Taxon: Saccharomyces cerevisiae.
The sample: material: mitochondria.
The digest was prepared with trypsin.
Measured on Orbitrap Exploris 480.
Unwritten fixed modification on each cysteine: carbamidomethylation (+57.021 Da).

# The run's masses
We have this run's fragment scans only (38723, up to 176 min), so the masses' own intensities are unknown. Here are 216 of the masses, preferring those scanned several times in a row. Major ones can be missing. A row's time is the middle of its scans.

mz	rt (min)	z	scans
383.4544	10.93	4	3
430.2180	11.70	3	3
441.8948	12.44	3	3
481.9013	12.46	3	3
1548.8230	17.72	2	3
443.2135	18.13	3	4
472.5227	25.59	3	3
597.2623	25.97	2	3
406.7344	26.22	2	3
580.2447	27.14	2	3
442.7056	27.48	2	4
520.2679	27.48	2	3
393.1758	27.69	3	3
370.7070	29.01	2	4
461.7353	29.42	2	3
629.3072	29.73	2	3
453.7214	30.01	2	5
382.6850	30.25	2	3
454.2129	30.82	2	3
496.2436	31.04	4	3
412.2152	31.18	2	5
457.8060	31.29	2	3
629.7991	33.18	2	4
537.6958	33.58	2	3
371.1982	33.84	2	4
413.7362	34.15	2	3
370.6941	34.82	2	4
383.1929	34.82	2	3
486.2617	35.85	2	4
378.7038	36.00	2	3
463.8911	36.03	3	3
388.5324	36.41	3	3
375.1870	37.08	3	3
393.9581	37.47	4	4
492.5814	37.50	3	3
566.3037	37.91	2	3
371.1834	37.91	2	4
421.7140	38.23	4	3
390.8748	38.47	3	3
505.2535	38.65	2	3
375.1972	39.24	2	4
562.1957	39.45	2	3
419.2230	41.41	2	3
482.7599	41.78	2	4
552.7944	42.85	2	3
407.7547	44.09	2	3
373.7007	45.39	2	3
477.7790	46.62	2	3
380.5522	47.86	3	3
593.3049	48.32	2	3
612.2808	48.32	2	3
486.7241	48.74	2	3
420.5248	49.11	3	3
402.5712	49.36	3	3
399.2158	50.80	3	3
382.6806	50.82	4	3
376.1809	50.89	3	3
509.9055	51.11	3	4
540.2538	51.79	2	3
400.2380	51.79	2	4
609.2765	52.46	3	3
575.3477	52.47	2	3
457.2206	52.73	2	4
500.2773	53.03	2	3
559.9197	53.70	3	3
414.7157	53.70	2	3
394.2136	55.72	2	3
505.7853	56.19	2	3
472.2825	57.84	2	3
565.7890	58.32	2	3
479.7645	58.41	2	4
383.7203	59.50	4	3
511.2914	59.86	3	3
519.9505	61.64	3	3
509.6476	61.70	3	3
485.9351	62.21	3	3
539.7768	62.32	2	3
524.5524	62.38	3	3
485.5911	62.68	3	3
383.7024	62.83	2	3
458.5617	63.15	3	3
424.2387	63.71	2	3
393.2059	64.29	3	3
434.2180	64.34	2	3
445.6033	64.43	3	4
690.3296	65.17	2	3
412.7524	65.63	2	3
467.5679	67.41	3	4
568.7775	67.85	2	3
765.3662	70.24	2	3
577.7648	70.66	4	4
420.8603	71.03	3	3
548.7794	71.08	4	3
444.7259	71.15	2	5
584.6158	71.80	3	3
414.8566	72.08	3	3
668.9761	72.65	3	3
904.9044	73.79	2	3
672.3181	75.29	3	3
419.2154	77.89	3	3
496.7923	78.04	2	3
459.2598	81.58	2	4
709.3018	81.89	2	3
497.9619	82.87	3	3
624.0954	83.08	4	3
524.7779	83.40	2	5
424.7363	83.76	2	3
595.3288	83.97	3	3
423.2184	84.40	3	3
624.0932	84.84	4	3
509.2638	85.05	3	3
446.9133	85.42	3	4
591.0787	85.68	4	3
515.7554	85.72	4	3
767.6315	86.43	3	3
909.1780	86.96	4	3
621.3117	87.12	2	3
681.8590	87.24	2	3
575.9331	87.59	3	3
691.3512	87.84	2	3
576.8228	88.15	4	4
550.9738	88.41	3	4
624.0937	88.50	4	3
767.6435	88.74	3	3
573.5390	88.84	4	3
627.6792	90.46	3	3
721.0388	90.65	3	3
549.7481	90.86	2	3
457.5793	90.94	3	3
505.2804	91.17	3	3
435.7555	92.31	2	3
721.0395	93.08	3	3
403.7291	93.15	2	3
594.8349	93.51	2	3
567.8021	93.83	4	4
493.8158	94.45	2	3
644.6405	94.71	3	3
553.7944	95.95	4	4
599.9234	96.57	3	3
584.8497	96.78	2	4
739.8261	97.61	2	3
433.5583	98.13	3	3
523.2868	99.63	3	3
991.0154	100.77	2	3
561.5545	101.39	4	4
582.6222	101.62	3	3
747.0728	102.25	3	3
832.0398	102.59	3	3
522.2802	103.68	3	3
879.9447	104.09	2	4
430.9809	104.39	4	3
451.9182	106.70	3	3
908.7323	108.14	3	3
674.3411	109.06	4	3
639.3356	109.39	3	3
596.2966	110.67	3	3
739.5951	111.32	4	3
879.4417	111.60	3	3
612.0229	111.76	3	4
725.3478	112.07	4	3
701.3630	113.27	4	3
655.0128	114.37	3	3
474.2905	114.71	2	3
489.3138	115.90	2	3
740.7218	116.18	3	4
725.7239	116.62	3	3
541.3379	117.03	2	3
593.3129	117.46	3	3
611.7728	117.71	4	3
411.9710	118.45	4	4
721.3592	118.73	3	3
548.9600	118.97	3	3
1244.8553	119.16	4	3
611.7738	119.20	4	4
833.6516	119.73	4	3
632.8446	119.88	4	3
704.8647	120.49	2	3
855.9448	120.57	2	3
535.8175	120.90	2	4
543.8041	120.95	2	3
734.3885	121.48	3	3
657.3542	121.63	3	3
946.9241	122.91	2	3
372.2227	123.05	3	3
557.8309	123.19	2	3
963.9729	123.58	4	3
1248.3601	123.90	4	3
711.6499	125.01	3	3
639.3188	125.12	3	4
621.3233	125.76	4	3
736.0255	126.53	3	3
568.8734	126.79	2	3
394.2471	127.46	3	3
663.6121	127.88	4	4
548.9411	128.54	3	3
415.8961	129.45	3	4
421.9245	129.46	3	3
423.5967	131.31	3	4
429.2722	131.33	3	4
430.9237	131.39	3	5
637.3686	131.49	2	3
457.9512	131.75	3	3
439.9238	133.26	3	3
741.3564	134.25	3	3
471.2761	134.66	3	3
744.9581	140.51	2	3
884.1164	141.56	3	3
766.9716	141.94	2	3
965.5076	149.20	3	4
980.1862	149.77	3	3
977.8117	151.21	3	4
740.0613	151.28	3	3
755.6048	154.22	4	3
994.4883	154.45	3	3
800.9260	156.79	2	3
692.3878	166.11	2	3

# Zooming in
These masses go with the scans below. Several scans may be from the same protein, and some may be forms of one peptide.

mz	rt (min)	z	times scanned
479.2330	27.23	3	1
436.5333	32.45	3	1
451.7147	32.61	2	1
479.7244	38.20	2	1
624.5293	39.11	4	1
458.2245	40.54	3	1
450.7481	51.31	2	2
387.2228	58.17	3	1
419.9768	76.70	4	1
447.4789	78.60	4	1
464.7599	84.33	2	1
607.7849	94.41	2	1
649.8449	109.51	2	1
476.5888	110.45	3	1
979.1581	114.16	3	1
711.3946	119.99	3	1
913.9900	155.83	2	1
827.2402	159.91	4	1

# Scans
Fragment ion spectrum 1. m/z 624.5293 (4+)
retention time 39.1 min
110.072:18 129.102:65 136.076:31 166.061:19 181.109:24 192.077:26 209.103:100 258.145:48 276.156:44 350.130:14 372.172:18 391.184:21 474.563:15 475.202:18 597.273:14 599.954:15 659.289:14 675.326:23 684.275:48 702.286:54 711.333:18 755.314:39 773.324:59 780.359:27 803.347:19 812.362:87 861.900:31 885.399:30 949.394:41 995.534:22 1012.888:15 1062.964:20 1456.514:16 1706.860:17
Peptide call: AHYGDGTAVSDSKKEPEM(+15.99)NADEK 90%
From: Cytochrome c oxidase assembly protein COX11, mitochondrial (COX11, P19516)
Peak labels: 209.103: b2+, 812.362: y14++, 129.102: y1-H2O+, 773.324: b8+, 702.286: b7+, 258.145: y2-H2O+, 684.275: b7-H2O+, 276.156: y2+, 949.394: y8+, 755.314: b8-H2O+, 136.076: immonium Y, 861.900: y15++, 885.399: y8-CH4SO+, 181.109: a2+, 391.184: y3+, 475.202: y8++, 711.333: y12++, 110.072: immonium H, 372.172: b3+, 474.563: y12+++

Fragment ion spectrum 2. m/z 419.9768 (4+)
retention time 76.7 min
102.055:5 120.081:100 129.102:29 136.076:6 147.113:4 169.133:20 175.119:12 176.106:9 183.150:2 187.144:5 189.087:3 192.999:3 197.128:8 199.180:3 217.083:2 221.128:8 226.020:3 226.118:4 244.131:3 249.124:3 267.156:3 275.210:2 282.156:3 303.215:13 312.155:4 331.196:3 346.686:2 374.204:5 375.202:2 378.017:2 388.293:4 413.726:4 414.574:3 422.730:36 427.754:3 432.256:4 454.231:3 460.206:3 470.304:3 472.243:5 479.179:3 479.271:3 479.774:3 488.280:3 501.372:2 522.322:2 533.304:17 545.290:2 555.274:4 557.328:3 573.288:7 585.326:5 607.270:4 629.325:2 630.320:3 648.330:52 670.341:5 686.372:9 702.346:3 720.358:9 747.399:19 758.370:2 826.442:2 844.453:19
Peptide call: FTDDKLIPVDTEKR 99%
From: Cytochrome c oxidase assembly protein COX11, mitochondrial (COX11, P19516)
Peak labels: 120.081: immonium F, 648.330: y5+, 422.730: y7++, 169.133: PV-CO internal, 747.399: y6+, 844.453: y7+, 533.304: y4+, 303.215: y2+, 175.119: y1+, 720.358: b6+, 197.128: PV internal, 221.128: a2+, 374.204: y6++, 102.055: immonium E, 670.341: PVDTEK internal, 472.243: DDKL internal, 312.155: PVD internal, 607.270: b5+, 413.726: y7-H2O++, 432.256: y3+, 267.156: y4++, 702.346: b6-H2O+, 630.320: y5-H2O+, 460.206: TDDK internal, 244.131: DK internal, 479.179: b4+, 282.156: y7+++, 189.087: TD-CO internal, 479.774: y8++ isotope, 479.271: y8++, 249.124: b2+, 826.442: y7-H2O+, 217.083: TD internal

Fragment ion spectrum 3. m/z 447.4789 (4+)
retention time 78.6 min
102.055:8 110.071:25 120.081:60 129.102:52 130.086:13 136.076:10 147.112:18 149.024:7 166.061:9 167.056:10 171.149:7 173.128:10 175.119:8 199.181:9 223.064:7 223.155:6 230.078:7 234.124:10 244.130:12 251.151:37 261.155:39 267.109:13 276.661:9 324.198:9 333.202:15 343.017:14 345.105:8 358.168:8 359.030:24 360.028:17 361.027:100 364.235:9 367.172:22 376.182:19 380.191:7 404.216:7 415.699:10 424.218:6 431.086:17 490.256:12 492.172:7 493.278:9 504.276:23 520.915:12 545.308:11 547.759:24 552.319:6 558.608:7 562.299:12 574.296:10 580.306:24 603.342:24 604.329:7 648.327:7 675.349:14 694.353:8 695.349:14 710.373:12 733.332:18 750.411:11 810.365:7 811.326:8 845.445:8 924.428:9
Peptide call: LLHESIDDNFVKDNK 99%
From: Mitochondrial aspartate-glutamate transporter AGC1 (AGC1, Q12482)
Peak labels: 120.081: immonium F, 129.102: y1-H2O+, 261.155: y2+, 110.071: immonium H, 603.342: y5+, 580.306: b5+, 547.759: y9++, 504.276: y4+, 376.182: y3+, 147.112: y1+, 130.086: y1-NH3+, 244.130: y2-NH3+, 562.299: b5-H2O+, 520.915: y13+++, 750.411: y6+, 493.278: b4+, 199.181: a2+, 364.235: b3+, 345.105: DDN internal, 102.055: immonium E, 358.168: y3-H2O+, 558.608: y14+++, 380.191: LHE internal, 492.172: DDNF internal, 424.218: y7-NH3++

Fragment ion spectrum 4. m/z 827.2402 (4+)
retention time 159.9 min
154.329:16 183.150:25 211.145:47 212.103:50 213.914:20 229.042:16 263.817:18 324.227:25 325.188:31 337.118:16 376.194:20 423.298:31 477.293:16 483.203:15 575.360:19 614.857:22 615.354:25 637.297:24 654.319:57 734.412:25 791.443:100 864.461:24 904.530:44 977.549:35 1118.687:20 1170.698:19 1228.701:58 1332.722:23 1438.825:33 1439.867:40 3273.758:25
Peptide call: NPNTNIPLLINQPLLVIPIPNLIGFTTIPR 90%
From: Mitochondrial import inner membrane translocase subunit TIM54 (TIM54, P47045)
Peak labels: 791.443: y7+, 1228.701: y11+, 654.319: b6+, 212.103: b2+, 211.145: IP internal, 904.530: y8+, 977.549: b9+, 1438.825: y13+, 423.298: PLLV internal, 325.188: NIP internal, 734.412: y6+, 615.354: y11++ isotope, 324.227: IPL internal, 183.150: IP-CO internal, 864.461: b8+, 637.297: b6-NH3+, 1332.722: b12+, 614.857: y11++

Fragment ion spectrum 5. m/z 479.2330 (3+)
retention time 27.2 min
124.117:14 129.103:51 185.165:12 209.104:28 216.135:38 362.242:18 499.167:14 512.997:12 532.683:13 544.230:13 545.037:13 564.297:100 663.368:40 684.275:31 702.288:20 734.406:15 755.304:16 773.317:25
Compared with scan 1, this peptide measures about 1059.41 Da lighter. The peaks in common include scan 1's b2+, b7+ and b8+.
Peptide call: AHYGDGTAVSDSKK 90%
From: Cytochrome c oxidase assembly protein COX11, mitochondrial (COX11, P19516)
Peak labels: 564.297: y5+, 129.103: y1-H2O+, 663.368: y6+, 216.135: SK internal, 684.275: b7-H2O+, 209.104: b2+, 773.317: b8+, 702.288: b7+, 362.242: y3+, 755.304: b8-H2O+, 734.406: y7+

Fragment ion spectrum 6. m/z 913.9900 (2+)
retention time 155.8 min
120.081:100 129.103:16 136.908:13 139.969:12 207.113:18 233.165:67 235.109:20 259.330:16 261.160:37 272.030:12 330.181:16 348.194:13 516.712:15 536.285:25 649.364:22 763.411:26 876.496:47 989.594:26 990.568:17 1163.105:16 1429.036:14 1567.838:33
Peptide call: FLSFDDLLLNLNQFK 99%
From: Mitochondrial aspartate-glutamate transporter AGC1 (AGC1, Q12482)
Peak labels: 120.081: immonium F, 233.165: a2+, 876.496: y7+, 261.160: b2+, 763.411: y6+, 989.594: y8+, 536.285: y4+, 649.364: y5+, 235.109: SF internal, 207.113: SF-CO internal, 330.181: b3-H2O+, 129.103: y1-H2O+, 348.194: b3+

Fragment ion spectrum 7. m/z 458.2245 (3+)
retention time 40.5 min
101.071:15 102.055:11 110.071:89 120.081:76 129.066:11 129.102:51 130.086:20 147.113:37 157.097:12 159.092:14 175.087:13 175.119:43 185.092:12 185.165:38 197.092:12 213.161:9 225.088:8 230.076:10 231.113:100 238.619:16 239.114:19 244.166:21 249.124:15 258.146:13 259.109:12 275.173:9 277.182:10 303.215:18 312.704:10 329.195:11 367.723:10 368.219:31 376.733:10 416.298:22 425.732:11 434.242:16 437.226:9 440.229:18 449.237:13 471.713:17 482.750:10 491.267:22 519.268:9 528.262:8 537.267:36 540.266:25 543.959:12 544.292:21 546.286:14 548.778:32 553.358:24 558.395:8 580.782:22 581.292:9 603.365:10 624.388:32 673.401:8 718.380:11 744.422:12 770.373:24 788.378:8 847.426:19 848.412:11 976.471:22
Peptide call: EFDNDQAHIKR 99%
From: Cysteine desulfurase, mitochondrial (NFS1, P25374)
Peak labels: 110.071: immonium H, 120.081: immonium F, 175.119: y1+, 548.778: y9++, 624.388: y5+, 368.219: y6-NH3++, 540.266: y9-NH3++, 553.358: y4+, 491.267: y8++, 416.298: y3+, 303.215: y2+, 434.242: y7++, 249.124: a2+, 101.071: immonium Q, 259.109: b2-H2O+, 425.732: y7-NH3++, 102.055: a1+, 312.704: y5++, 376.733: y6++, 482.750: y8-NH3++, 277.182: y4++

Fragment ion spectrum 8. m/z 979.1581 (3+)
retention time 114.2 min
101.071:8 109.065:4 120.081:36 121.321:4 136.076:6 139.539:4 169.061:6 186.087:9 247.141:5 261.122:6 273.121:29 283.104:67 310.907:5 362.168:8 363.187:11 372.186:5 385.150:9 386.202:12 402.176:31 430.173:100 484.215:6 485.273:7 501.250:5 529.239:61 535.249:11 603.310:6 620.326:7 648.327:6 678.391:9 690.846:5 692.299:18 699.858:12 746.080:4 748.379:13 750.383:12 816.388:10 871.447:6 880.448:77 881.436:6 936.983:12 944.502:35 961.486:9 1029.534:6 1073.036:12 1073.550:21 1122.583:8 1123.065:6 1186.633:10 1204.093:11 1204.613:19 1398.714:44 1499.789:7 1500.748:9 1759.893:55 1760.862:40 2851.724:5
Peptide call: none found

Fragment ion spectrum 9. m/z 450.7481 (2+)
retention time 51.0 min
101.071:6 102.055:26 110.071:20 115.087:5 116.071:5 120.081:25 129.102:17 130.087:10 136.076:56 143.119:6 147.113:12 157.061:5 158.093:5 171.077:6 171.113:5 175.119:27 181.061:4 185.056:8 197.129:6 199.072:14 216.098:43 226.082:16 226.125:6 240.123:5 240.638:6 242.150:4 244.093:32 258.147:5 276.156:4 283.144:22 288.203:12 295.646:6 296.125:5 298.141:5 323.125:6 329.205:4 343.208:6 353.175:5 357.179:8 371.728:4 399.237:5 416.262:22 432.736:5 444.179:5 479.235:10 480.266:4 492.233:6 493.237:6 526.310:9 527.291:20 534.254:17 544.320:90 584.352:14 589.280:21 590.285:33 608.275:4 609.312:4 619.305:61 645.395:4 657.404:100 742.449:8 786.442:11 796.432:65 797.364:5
Peptide call: NEIQQLR 99%
From: Cytochrome c oxidase assembly protein COX11, mitochondrial (COX11, P19516)
Peak labels: 657.404: y5+, 544.320: y4+, 216.098: a2+, 244.093: b2+, 175.119: y1+, 102.055: immonium E, 416.262: y3+, 527.291: y4-NH3+, 226.082: b2-H2O+, 288.203: y2+, 786.442: y6+, 526.310: y4-H2O+, 357.179: b3+, 101.071: immonium Q, 158.093: y1-NH3+, 399.237: y3-NH3+, 329.205: y5++

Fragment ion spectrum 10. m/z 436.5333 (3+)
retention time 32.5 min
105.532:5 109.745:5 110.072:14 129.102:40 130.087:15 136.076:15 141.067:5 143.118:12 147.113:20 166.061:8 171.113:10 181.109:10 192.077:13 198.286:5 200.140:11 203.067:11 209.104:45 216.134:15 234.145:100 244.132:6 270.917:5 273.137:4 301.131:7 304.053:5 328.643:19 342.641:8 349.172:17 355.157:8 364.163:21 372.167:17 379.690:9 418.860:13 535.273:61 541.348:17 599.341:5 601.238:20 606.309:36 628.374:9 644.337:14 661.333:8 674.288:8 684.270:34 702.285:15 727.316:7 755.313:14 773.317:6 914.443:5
Compared with scan 5, the neutral mass is about 128.10 Da lighter. Shared peaks include that scan's b2+, b7+ and b8+. Shifted by that mass: that scan's y3+ to 234.145 (y2+ here), y6+ to 535.273 (y5+ here), y7+ to 606.309 (y6+ here).
Peptide call: AHYGDGTAVSDSK 99%
From: Cytochrome c oxidase assembly protein COX11, mitochondrial (COX11, P19516)
Peak labels: 234.145: y2+, 535.273: y5+, 209.104: b2+, 129.102: y1-H2O+, 606.309: y6+, 684.270: b7-H2O+, 147.113: y1+, 601.238: b6+, 372.167: b3+, 349.172: y3+, 702.285: b7+, 216.134: y2-H2O+, 130.087: y1-NH3+, 136.076: immonium Y, 110.072: immonium H, 755.313: b8-H2O+, 143.118: AV-CO internal, 203.067: SD internal, 171.113: AV internal, 181.109: a2+, 674.288: a7+, 342.641: b7-H2O++, 301.131: HY internal, 773.317: b8+, 273.137: HY-CO internal

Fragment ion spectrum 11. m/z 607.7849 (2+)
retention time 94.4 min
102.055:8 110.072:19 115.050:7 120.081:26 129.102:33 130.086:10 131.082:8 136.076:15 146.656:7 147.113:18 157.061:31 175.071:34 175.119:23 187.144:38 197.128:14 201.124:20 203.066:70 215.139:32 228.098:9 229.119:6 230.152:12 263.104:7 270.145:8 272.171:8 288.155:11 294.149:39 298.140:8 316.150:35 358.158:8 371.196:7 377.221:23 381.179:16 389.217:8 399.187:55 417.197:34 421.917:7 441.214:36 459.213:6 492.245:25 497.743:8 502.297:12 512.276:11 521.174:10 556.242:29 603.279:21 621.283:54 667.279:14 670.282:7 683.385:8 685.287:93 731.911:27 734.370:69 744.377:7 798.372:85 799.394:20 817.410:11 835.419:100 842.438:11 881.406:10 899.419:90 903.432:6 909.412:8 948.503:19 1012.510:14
Peptide call: SDLTIEDFM(+15.99)K 99%
From: Mitochondrial aspartate-glutamate transporter AGC1 (AGC1, Q12482)
Peak labels: 835.419: y7-CH4SO+, 685.287: y5+, 899.419: y7+, 798.372: y6+, 203.066: b2+, 734.370: y6-CH4SO+, 399.187: b4-H2O+, 294.149: y2+, 187.144: LT-CO internal, 441.214: y3+, 316.150: b3+, 417.197: b4+, 175.071: a2+, 129.102: y1-H2O+, 215.139: LT internal, 556.242: y4+, 120.081: immonium F, 492.245: y4-CH4SO+, 377.221: y3-CH4SO+, 201.124: DL-CO internal, 948.503: y8-CH4SO+, 147.113: y1+, 667.279: y5-H2O+, 1012.510: y8+, 197.128: LT-H2O internal, 230.152: y2-CH4SO+, 512.276: b5-H2O+, 288.155: a3+, 130.086: y1-NH3+, 881.406: y7-H2O+, 298.140: b3-H2O+, 497.743: y8-H2O++, 102.055: immonium E, 263.104: DF internal, 229.119: DL internal

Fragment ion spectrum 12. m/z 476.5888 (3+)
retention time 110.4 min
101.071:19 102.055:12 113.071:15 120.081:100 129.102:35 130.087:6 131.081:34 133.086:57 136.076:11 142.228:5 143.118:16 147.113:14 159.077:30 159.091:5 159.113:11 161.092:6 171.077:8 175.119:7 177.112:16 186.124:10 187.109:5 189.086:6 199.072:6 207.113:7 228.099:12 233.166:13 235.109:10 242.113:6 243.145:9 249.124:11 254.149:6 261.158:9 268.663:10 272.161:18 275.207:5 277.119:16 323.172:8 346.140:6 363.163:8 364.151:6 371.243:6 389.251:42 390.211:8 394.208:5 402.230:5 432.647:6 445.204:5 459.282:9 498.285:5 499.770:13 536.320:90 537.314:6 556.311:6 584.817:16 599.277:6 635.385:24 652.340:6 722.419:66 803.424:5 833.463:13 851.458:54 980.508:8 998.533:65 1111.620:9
Peptide call: ASTGLFESVFGGKK 99%
From: Mitochondrial aspartate-glutamate transporter AGC1 (AGC1, Q12482)
Peak labels: 120.081: immonium F, 536.320: y5+, 722.419: y7+, 998.533: y9+, 851.458: y8+, 389.251: y4+, 129.102: y1-H2O+, 131.081: a2+, 159.077: b2+, 635.385: y6+, 272.161: TGL internal, 277.119: FE internal, 584.817: y11++, 147.113: y1+, 499.770: y9++, 233.166: LF-CO internal, 833.463: y8-H2O+, 102.055: immonium E, 249.124: FE-CO internal, 159.113: SV-CO internal, 186.124: GK internal, 268.663: y5++, 1111.620: y10+, 243.145: GGK internal, 261.158: LF internal, 980.508: y9-H2O+, 390.211: FGGK internal, 171.077: ST-H2O internal, 346.140: FES-H2O internal, 556.311: y10++, 371.243: y4-H2O+, 254.149: TGL-H2O internal, 130.087: y1-NH3+, 242.113: b3-H2O+, 189.086: ST internal, 161.092: ST-CO internal, 364.151: FES internal, 275.207: y2+, 187.109: SV internal

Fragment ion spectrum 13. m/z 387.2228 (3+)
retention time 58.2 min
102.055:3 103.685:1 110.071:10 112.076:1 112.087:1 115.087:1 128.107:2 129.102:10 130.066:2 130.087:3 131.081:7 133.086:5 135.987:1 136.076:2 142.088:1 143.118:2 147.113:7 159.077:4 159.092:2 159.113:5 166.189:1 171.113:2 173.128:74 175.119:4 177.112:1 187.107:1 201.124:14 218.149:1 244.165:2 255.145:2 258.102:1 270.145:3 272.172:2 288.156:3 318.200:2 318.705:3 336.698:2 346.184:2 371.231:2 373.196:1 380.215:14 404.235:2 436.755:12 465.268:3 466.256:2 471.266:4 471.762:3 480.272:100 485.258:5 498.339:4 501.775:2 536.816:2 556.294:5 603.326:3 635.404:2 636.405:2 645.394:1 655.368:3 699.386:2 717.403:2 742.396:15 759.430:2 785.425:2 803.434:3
Peptide call: SISISVARGGGR 99%
From: Keratin, type II cytoskeletal 1 (KRT1, P04264, Homo sapiens) (or a close relative), a common contaminant
Peak labels: 480.272: y10++, 173.128: a2+, 742.396: y8-NH3+, 380.215: y8++, 201.124: b2+, 436.755: y9++, 556.294: y6-NH3+, 159.113: SV-CO internal, 485.258: y5-NH3+, 175.119: y1+, 471.266: y10-H2O++, 288.156: b3+, 270.145: b3-H2O+, 471.762: y10-NH3++, 655.368: y7-NH3+, 143.118: VA-CO internal, 336.698: y7++, 536.816: y11++, 346.184: y4+, 759.430: y8+, 371.231: ISVA internal, 171.113: VA internal, 112.087: immonium R-NH3, 187.107: SV internal

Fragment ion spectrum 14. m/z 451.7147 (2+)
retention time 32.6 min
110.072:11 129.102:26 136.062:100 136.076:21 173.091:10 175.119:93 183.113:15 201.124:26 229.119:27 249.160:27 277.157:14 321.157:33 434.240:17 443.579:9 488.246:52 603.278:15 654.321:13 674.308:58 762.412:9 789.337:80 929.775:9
Peptide call: LDADSPER 99%
From: Increased recombination centers protein 19 (IRC19, Q07843)
Peak labels: 175.119: y1+, 789.337: y7+, 674.308: y6+, 488.246: y4+, 229.119: b2+, 201.124: a2+, 603.278: y5+

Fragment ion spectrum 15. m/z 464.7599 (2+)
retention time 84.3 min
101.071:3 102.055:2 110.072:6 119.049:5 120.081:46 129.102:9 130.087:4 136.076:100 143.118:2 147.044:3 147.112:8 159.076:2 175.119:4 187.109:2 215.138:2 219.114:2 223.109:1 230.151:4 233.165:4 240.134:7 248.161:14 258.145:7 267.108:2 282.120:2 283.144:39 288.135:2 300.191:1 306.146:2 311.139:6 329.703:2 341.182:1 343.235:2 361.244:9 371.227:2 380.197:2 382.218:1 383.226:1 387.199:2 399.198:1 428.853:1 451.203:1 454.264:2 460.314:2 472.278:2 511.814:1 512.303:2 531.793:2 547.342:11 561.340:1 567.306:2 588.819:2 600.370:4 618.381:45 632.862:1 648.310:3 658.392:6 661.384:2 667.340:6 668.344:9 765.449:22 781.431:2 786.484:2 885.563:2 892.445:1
Peptide call: YFASVLTK 99%
From: Mitochondrial aspartate-glutamate transporter AGC1 (AGC1, Q12482)
Peak labels: 136.076: immonium Y, 120.081: immonium F, 618.381: y6+, 283.144: a2+, 765.449: y7+, 248.161: y2+, 547.342: y5+, 361.244: y3+, 129.102: y1-H2O+, 147.112: y1+, 258.145: ASV internal, 240.134: ASV-H2O internal, 311.139: b2+, 600.370: y6-H2O+, 230.151: y2-H2O+, 130.087: y1-NH3+, 343.235: y3-H2O+, 187.109: SV internal, 460.314: y4+, 306.146: FAS internal, 159.076: AS internal, 371.227: ASVL internal, 288.135: FAS-H2O internal, 219.114: FA internal, 215.138: LT internal, 300.191: SVL internal, 383.226: y7++

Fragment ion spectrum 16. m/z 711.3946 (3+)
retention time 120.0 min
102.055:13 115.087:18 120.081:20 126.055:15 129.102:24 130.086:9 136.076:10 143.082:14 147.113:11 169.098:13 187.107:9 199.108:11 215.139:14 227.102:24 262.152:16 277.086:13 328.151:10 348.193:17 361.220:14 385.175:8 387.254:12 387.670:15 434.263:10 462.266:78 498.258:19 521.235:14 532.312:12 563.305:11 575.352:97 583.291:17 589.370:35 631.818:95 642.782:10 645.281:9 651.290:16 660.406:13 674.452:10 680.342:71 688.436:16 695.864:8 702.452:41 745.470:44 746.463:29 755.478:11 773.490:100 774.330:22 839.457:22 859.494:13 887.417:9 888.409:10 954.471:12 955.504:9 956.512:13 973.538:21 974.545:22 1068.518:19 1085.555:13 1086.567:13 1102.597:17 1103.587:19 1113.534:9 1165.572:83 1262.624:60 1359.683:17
Peptide call: KITVFIAPPPNDYLESSLK 99%
From: Mitochondrial import inner membrane translocase subunit TIM54 (TIM54, P47045)
Peak labels: 773.490: b7+, 631.818: y11++, 1165.572: y10+, 680.342: y12++, 1262.624: y11+, 702.452: b6+, 589.370: b5+, 129.102: y1-H2O+, 839.457: y7+, 120.081: immonium F, 1068.518: y9+, 348.193: TVF internal, 1359.683: y12+, 583.291: y10++, 215.139: IT internal, 521.235: PPPND internal, 102.055: immonium E, 169.098: AP internal, 954.471: y8+, 387.254: b7++, 563.305: y5+, 147.113: y1+, 755.478: b7-H2O+, 434.263: y4+, 136.076: immonium Y, 130.086: y1-NH3+
Probable second peptide in the scan: AAPETGIM(+15.99)ELENNGLITVSR (3+, m/z 711.03): 143.082: b2+, 262.152: y2+, 361.220: y3+, 462.266: y4+, 575.352: y5+, 688.436: y6+, 859.494: y8+, 973.538: y9+

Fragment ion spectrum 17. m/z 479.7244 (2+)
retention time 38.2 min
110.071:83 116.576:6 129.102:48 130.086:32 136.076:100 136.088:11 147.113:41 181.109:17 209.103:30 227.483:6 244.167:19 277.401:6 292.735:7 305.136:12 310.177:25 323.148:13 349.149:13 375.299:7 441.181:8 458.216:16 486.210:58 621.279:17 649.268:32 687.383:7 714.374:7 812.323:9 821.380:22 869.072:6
Peptide call: HANYYYK 99%
From: Mitochondrial aspartate-glutamate transporter AGC1 (AGC1, Q12482)
Peak labels: 136.076: immonium Y, 110.071: immonium H, 486.210: b4+, 129.102: y1-H2O+, 147.113: y1+, 130.086: y1-NH3+, 649.268: b5+, 209.103: b2+, 310.177: y2+, 821.380: y6+, 181.109: a2+, 621.279: a5+, 458.216: a4+, 323.148: b3+, 349.149: ANY internal, 305.136: b3-H2O+, 812.323: b6+

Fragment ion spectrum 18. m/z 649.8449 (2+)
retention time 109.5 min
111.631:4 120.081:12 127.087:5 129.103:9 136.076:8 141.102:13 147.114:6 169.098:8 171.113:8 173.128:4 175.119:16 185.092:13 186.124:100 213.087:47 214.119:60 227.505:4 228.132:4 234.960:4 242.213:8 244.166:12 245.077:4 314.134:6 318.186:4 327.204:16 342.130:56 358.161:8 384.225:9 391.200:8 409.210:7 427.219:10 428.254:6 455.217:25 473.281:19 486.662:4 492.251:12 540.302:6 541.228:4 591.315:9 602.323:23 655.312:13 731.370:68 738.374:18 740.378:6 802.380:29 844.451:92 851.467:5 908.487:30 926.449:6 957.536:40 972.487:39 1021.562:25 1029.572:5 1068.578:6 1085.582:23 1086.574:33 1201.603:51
Peptide call: NVIGIFYTM(+15.99)PK 99%
From: Mitochondrial import inner membrane translocase subunit TIM54 (TIM54, P47045)
Peak labels: 186.124: a2+, 214.119: b2+, 972.487: y8+, 908.487: b8+, 802.380: y6+, 1085.582: y9+, 327.204: b3+, 655.312: y5+, 244.166: y2+, 120.081: immonium F, 492.251: y4+, 591.315: y5-CH4SO+, 384.225: b4+, 129.103: y1-H2O+, 391.200: y3+, 136.076: immonium Y, 147.114: y1+, 428.254: y4-CH4SO+, 851.467: y7-CH4SO+

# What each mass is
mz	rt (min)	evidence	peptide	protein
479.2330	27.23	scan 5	AHYGDGTAVSDSKK	COX11
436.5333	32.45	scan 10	AHYGDGTAVSDSK	COX11
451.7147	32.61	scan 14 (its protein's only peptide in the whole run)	LDADSPER	IRC19 (rests on one peptide)
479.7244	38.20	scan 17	HANYYYK	AGC1
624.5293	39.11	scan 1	AHYGDGTAVSDSKKEPEM(+15.99)NADEK	COX11
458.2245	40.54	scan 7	EFDNDQAHIKR	NFS1
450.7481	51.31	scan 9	NEIQQLR	COX11
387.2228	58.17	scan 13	SISISVARGGGR	KRT1 of Homo sapiens (or a close relative), a contaminant
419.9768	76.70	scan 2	FTDDKLIPVDTEKR	COX11
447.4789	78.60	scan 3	LLHESIDDNFVKDNK	AGC1
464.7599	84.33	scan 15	YFASVLTK	AGC1
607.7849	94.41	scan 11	SDLTIEDFM(+15.99)K	AGC1
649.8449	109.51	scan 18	NVIGIFYTM(+15.99)PK	TIM54
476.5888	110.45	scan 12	ASTGLFESVFGGKK	AGC1
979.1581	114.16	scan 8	not assigned	-
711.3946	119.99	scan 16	KITVFIAPPPNDYLESSLK	TIM54
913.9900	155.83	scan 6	FLSFDDLLLNLNQFK	AGC1
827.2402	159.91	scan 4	NPNTNIPLLINQPLLVIPIPNLIGFTTIPR	TIM54

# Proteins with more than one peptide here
- Scans 1, 2, 5, 9 and 10: 5 peptides of Cytochrome c oxidase assembly protein COX11, mitochondrial (COX11, P19516). These scans cover residues 64-70, 127-140 and 255-277 of its 300 residues.
- Scans 3, 6, 11, 12, 15 and 17: 6 peptides of Mitochondrial aspartate-glutamate transporter AGC1 (AGC1, Q12482). These scans cover residues 20-27, 181-195, 200-214, 465-478, 485-494 and 861-867 of its 902 residues.
- Scans 4, 16 and 18: 3 peptides of Mitochondrial import inner membrane translocase subunit TIM54 (TIM54, P47045). These scans cover residues 86-104, 210-220 and 358-387 of its 478 residues.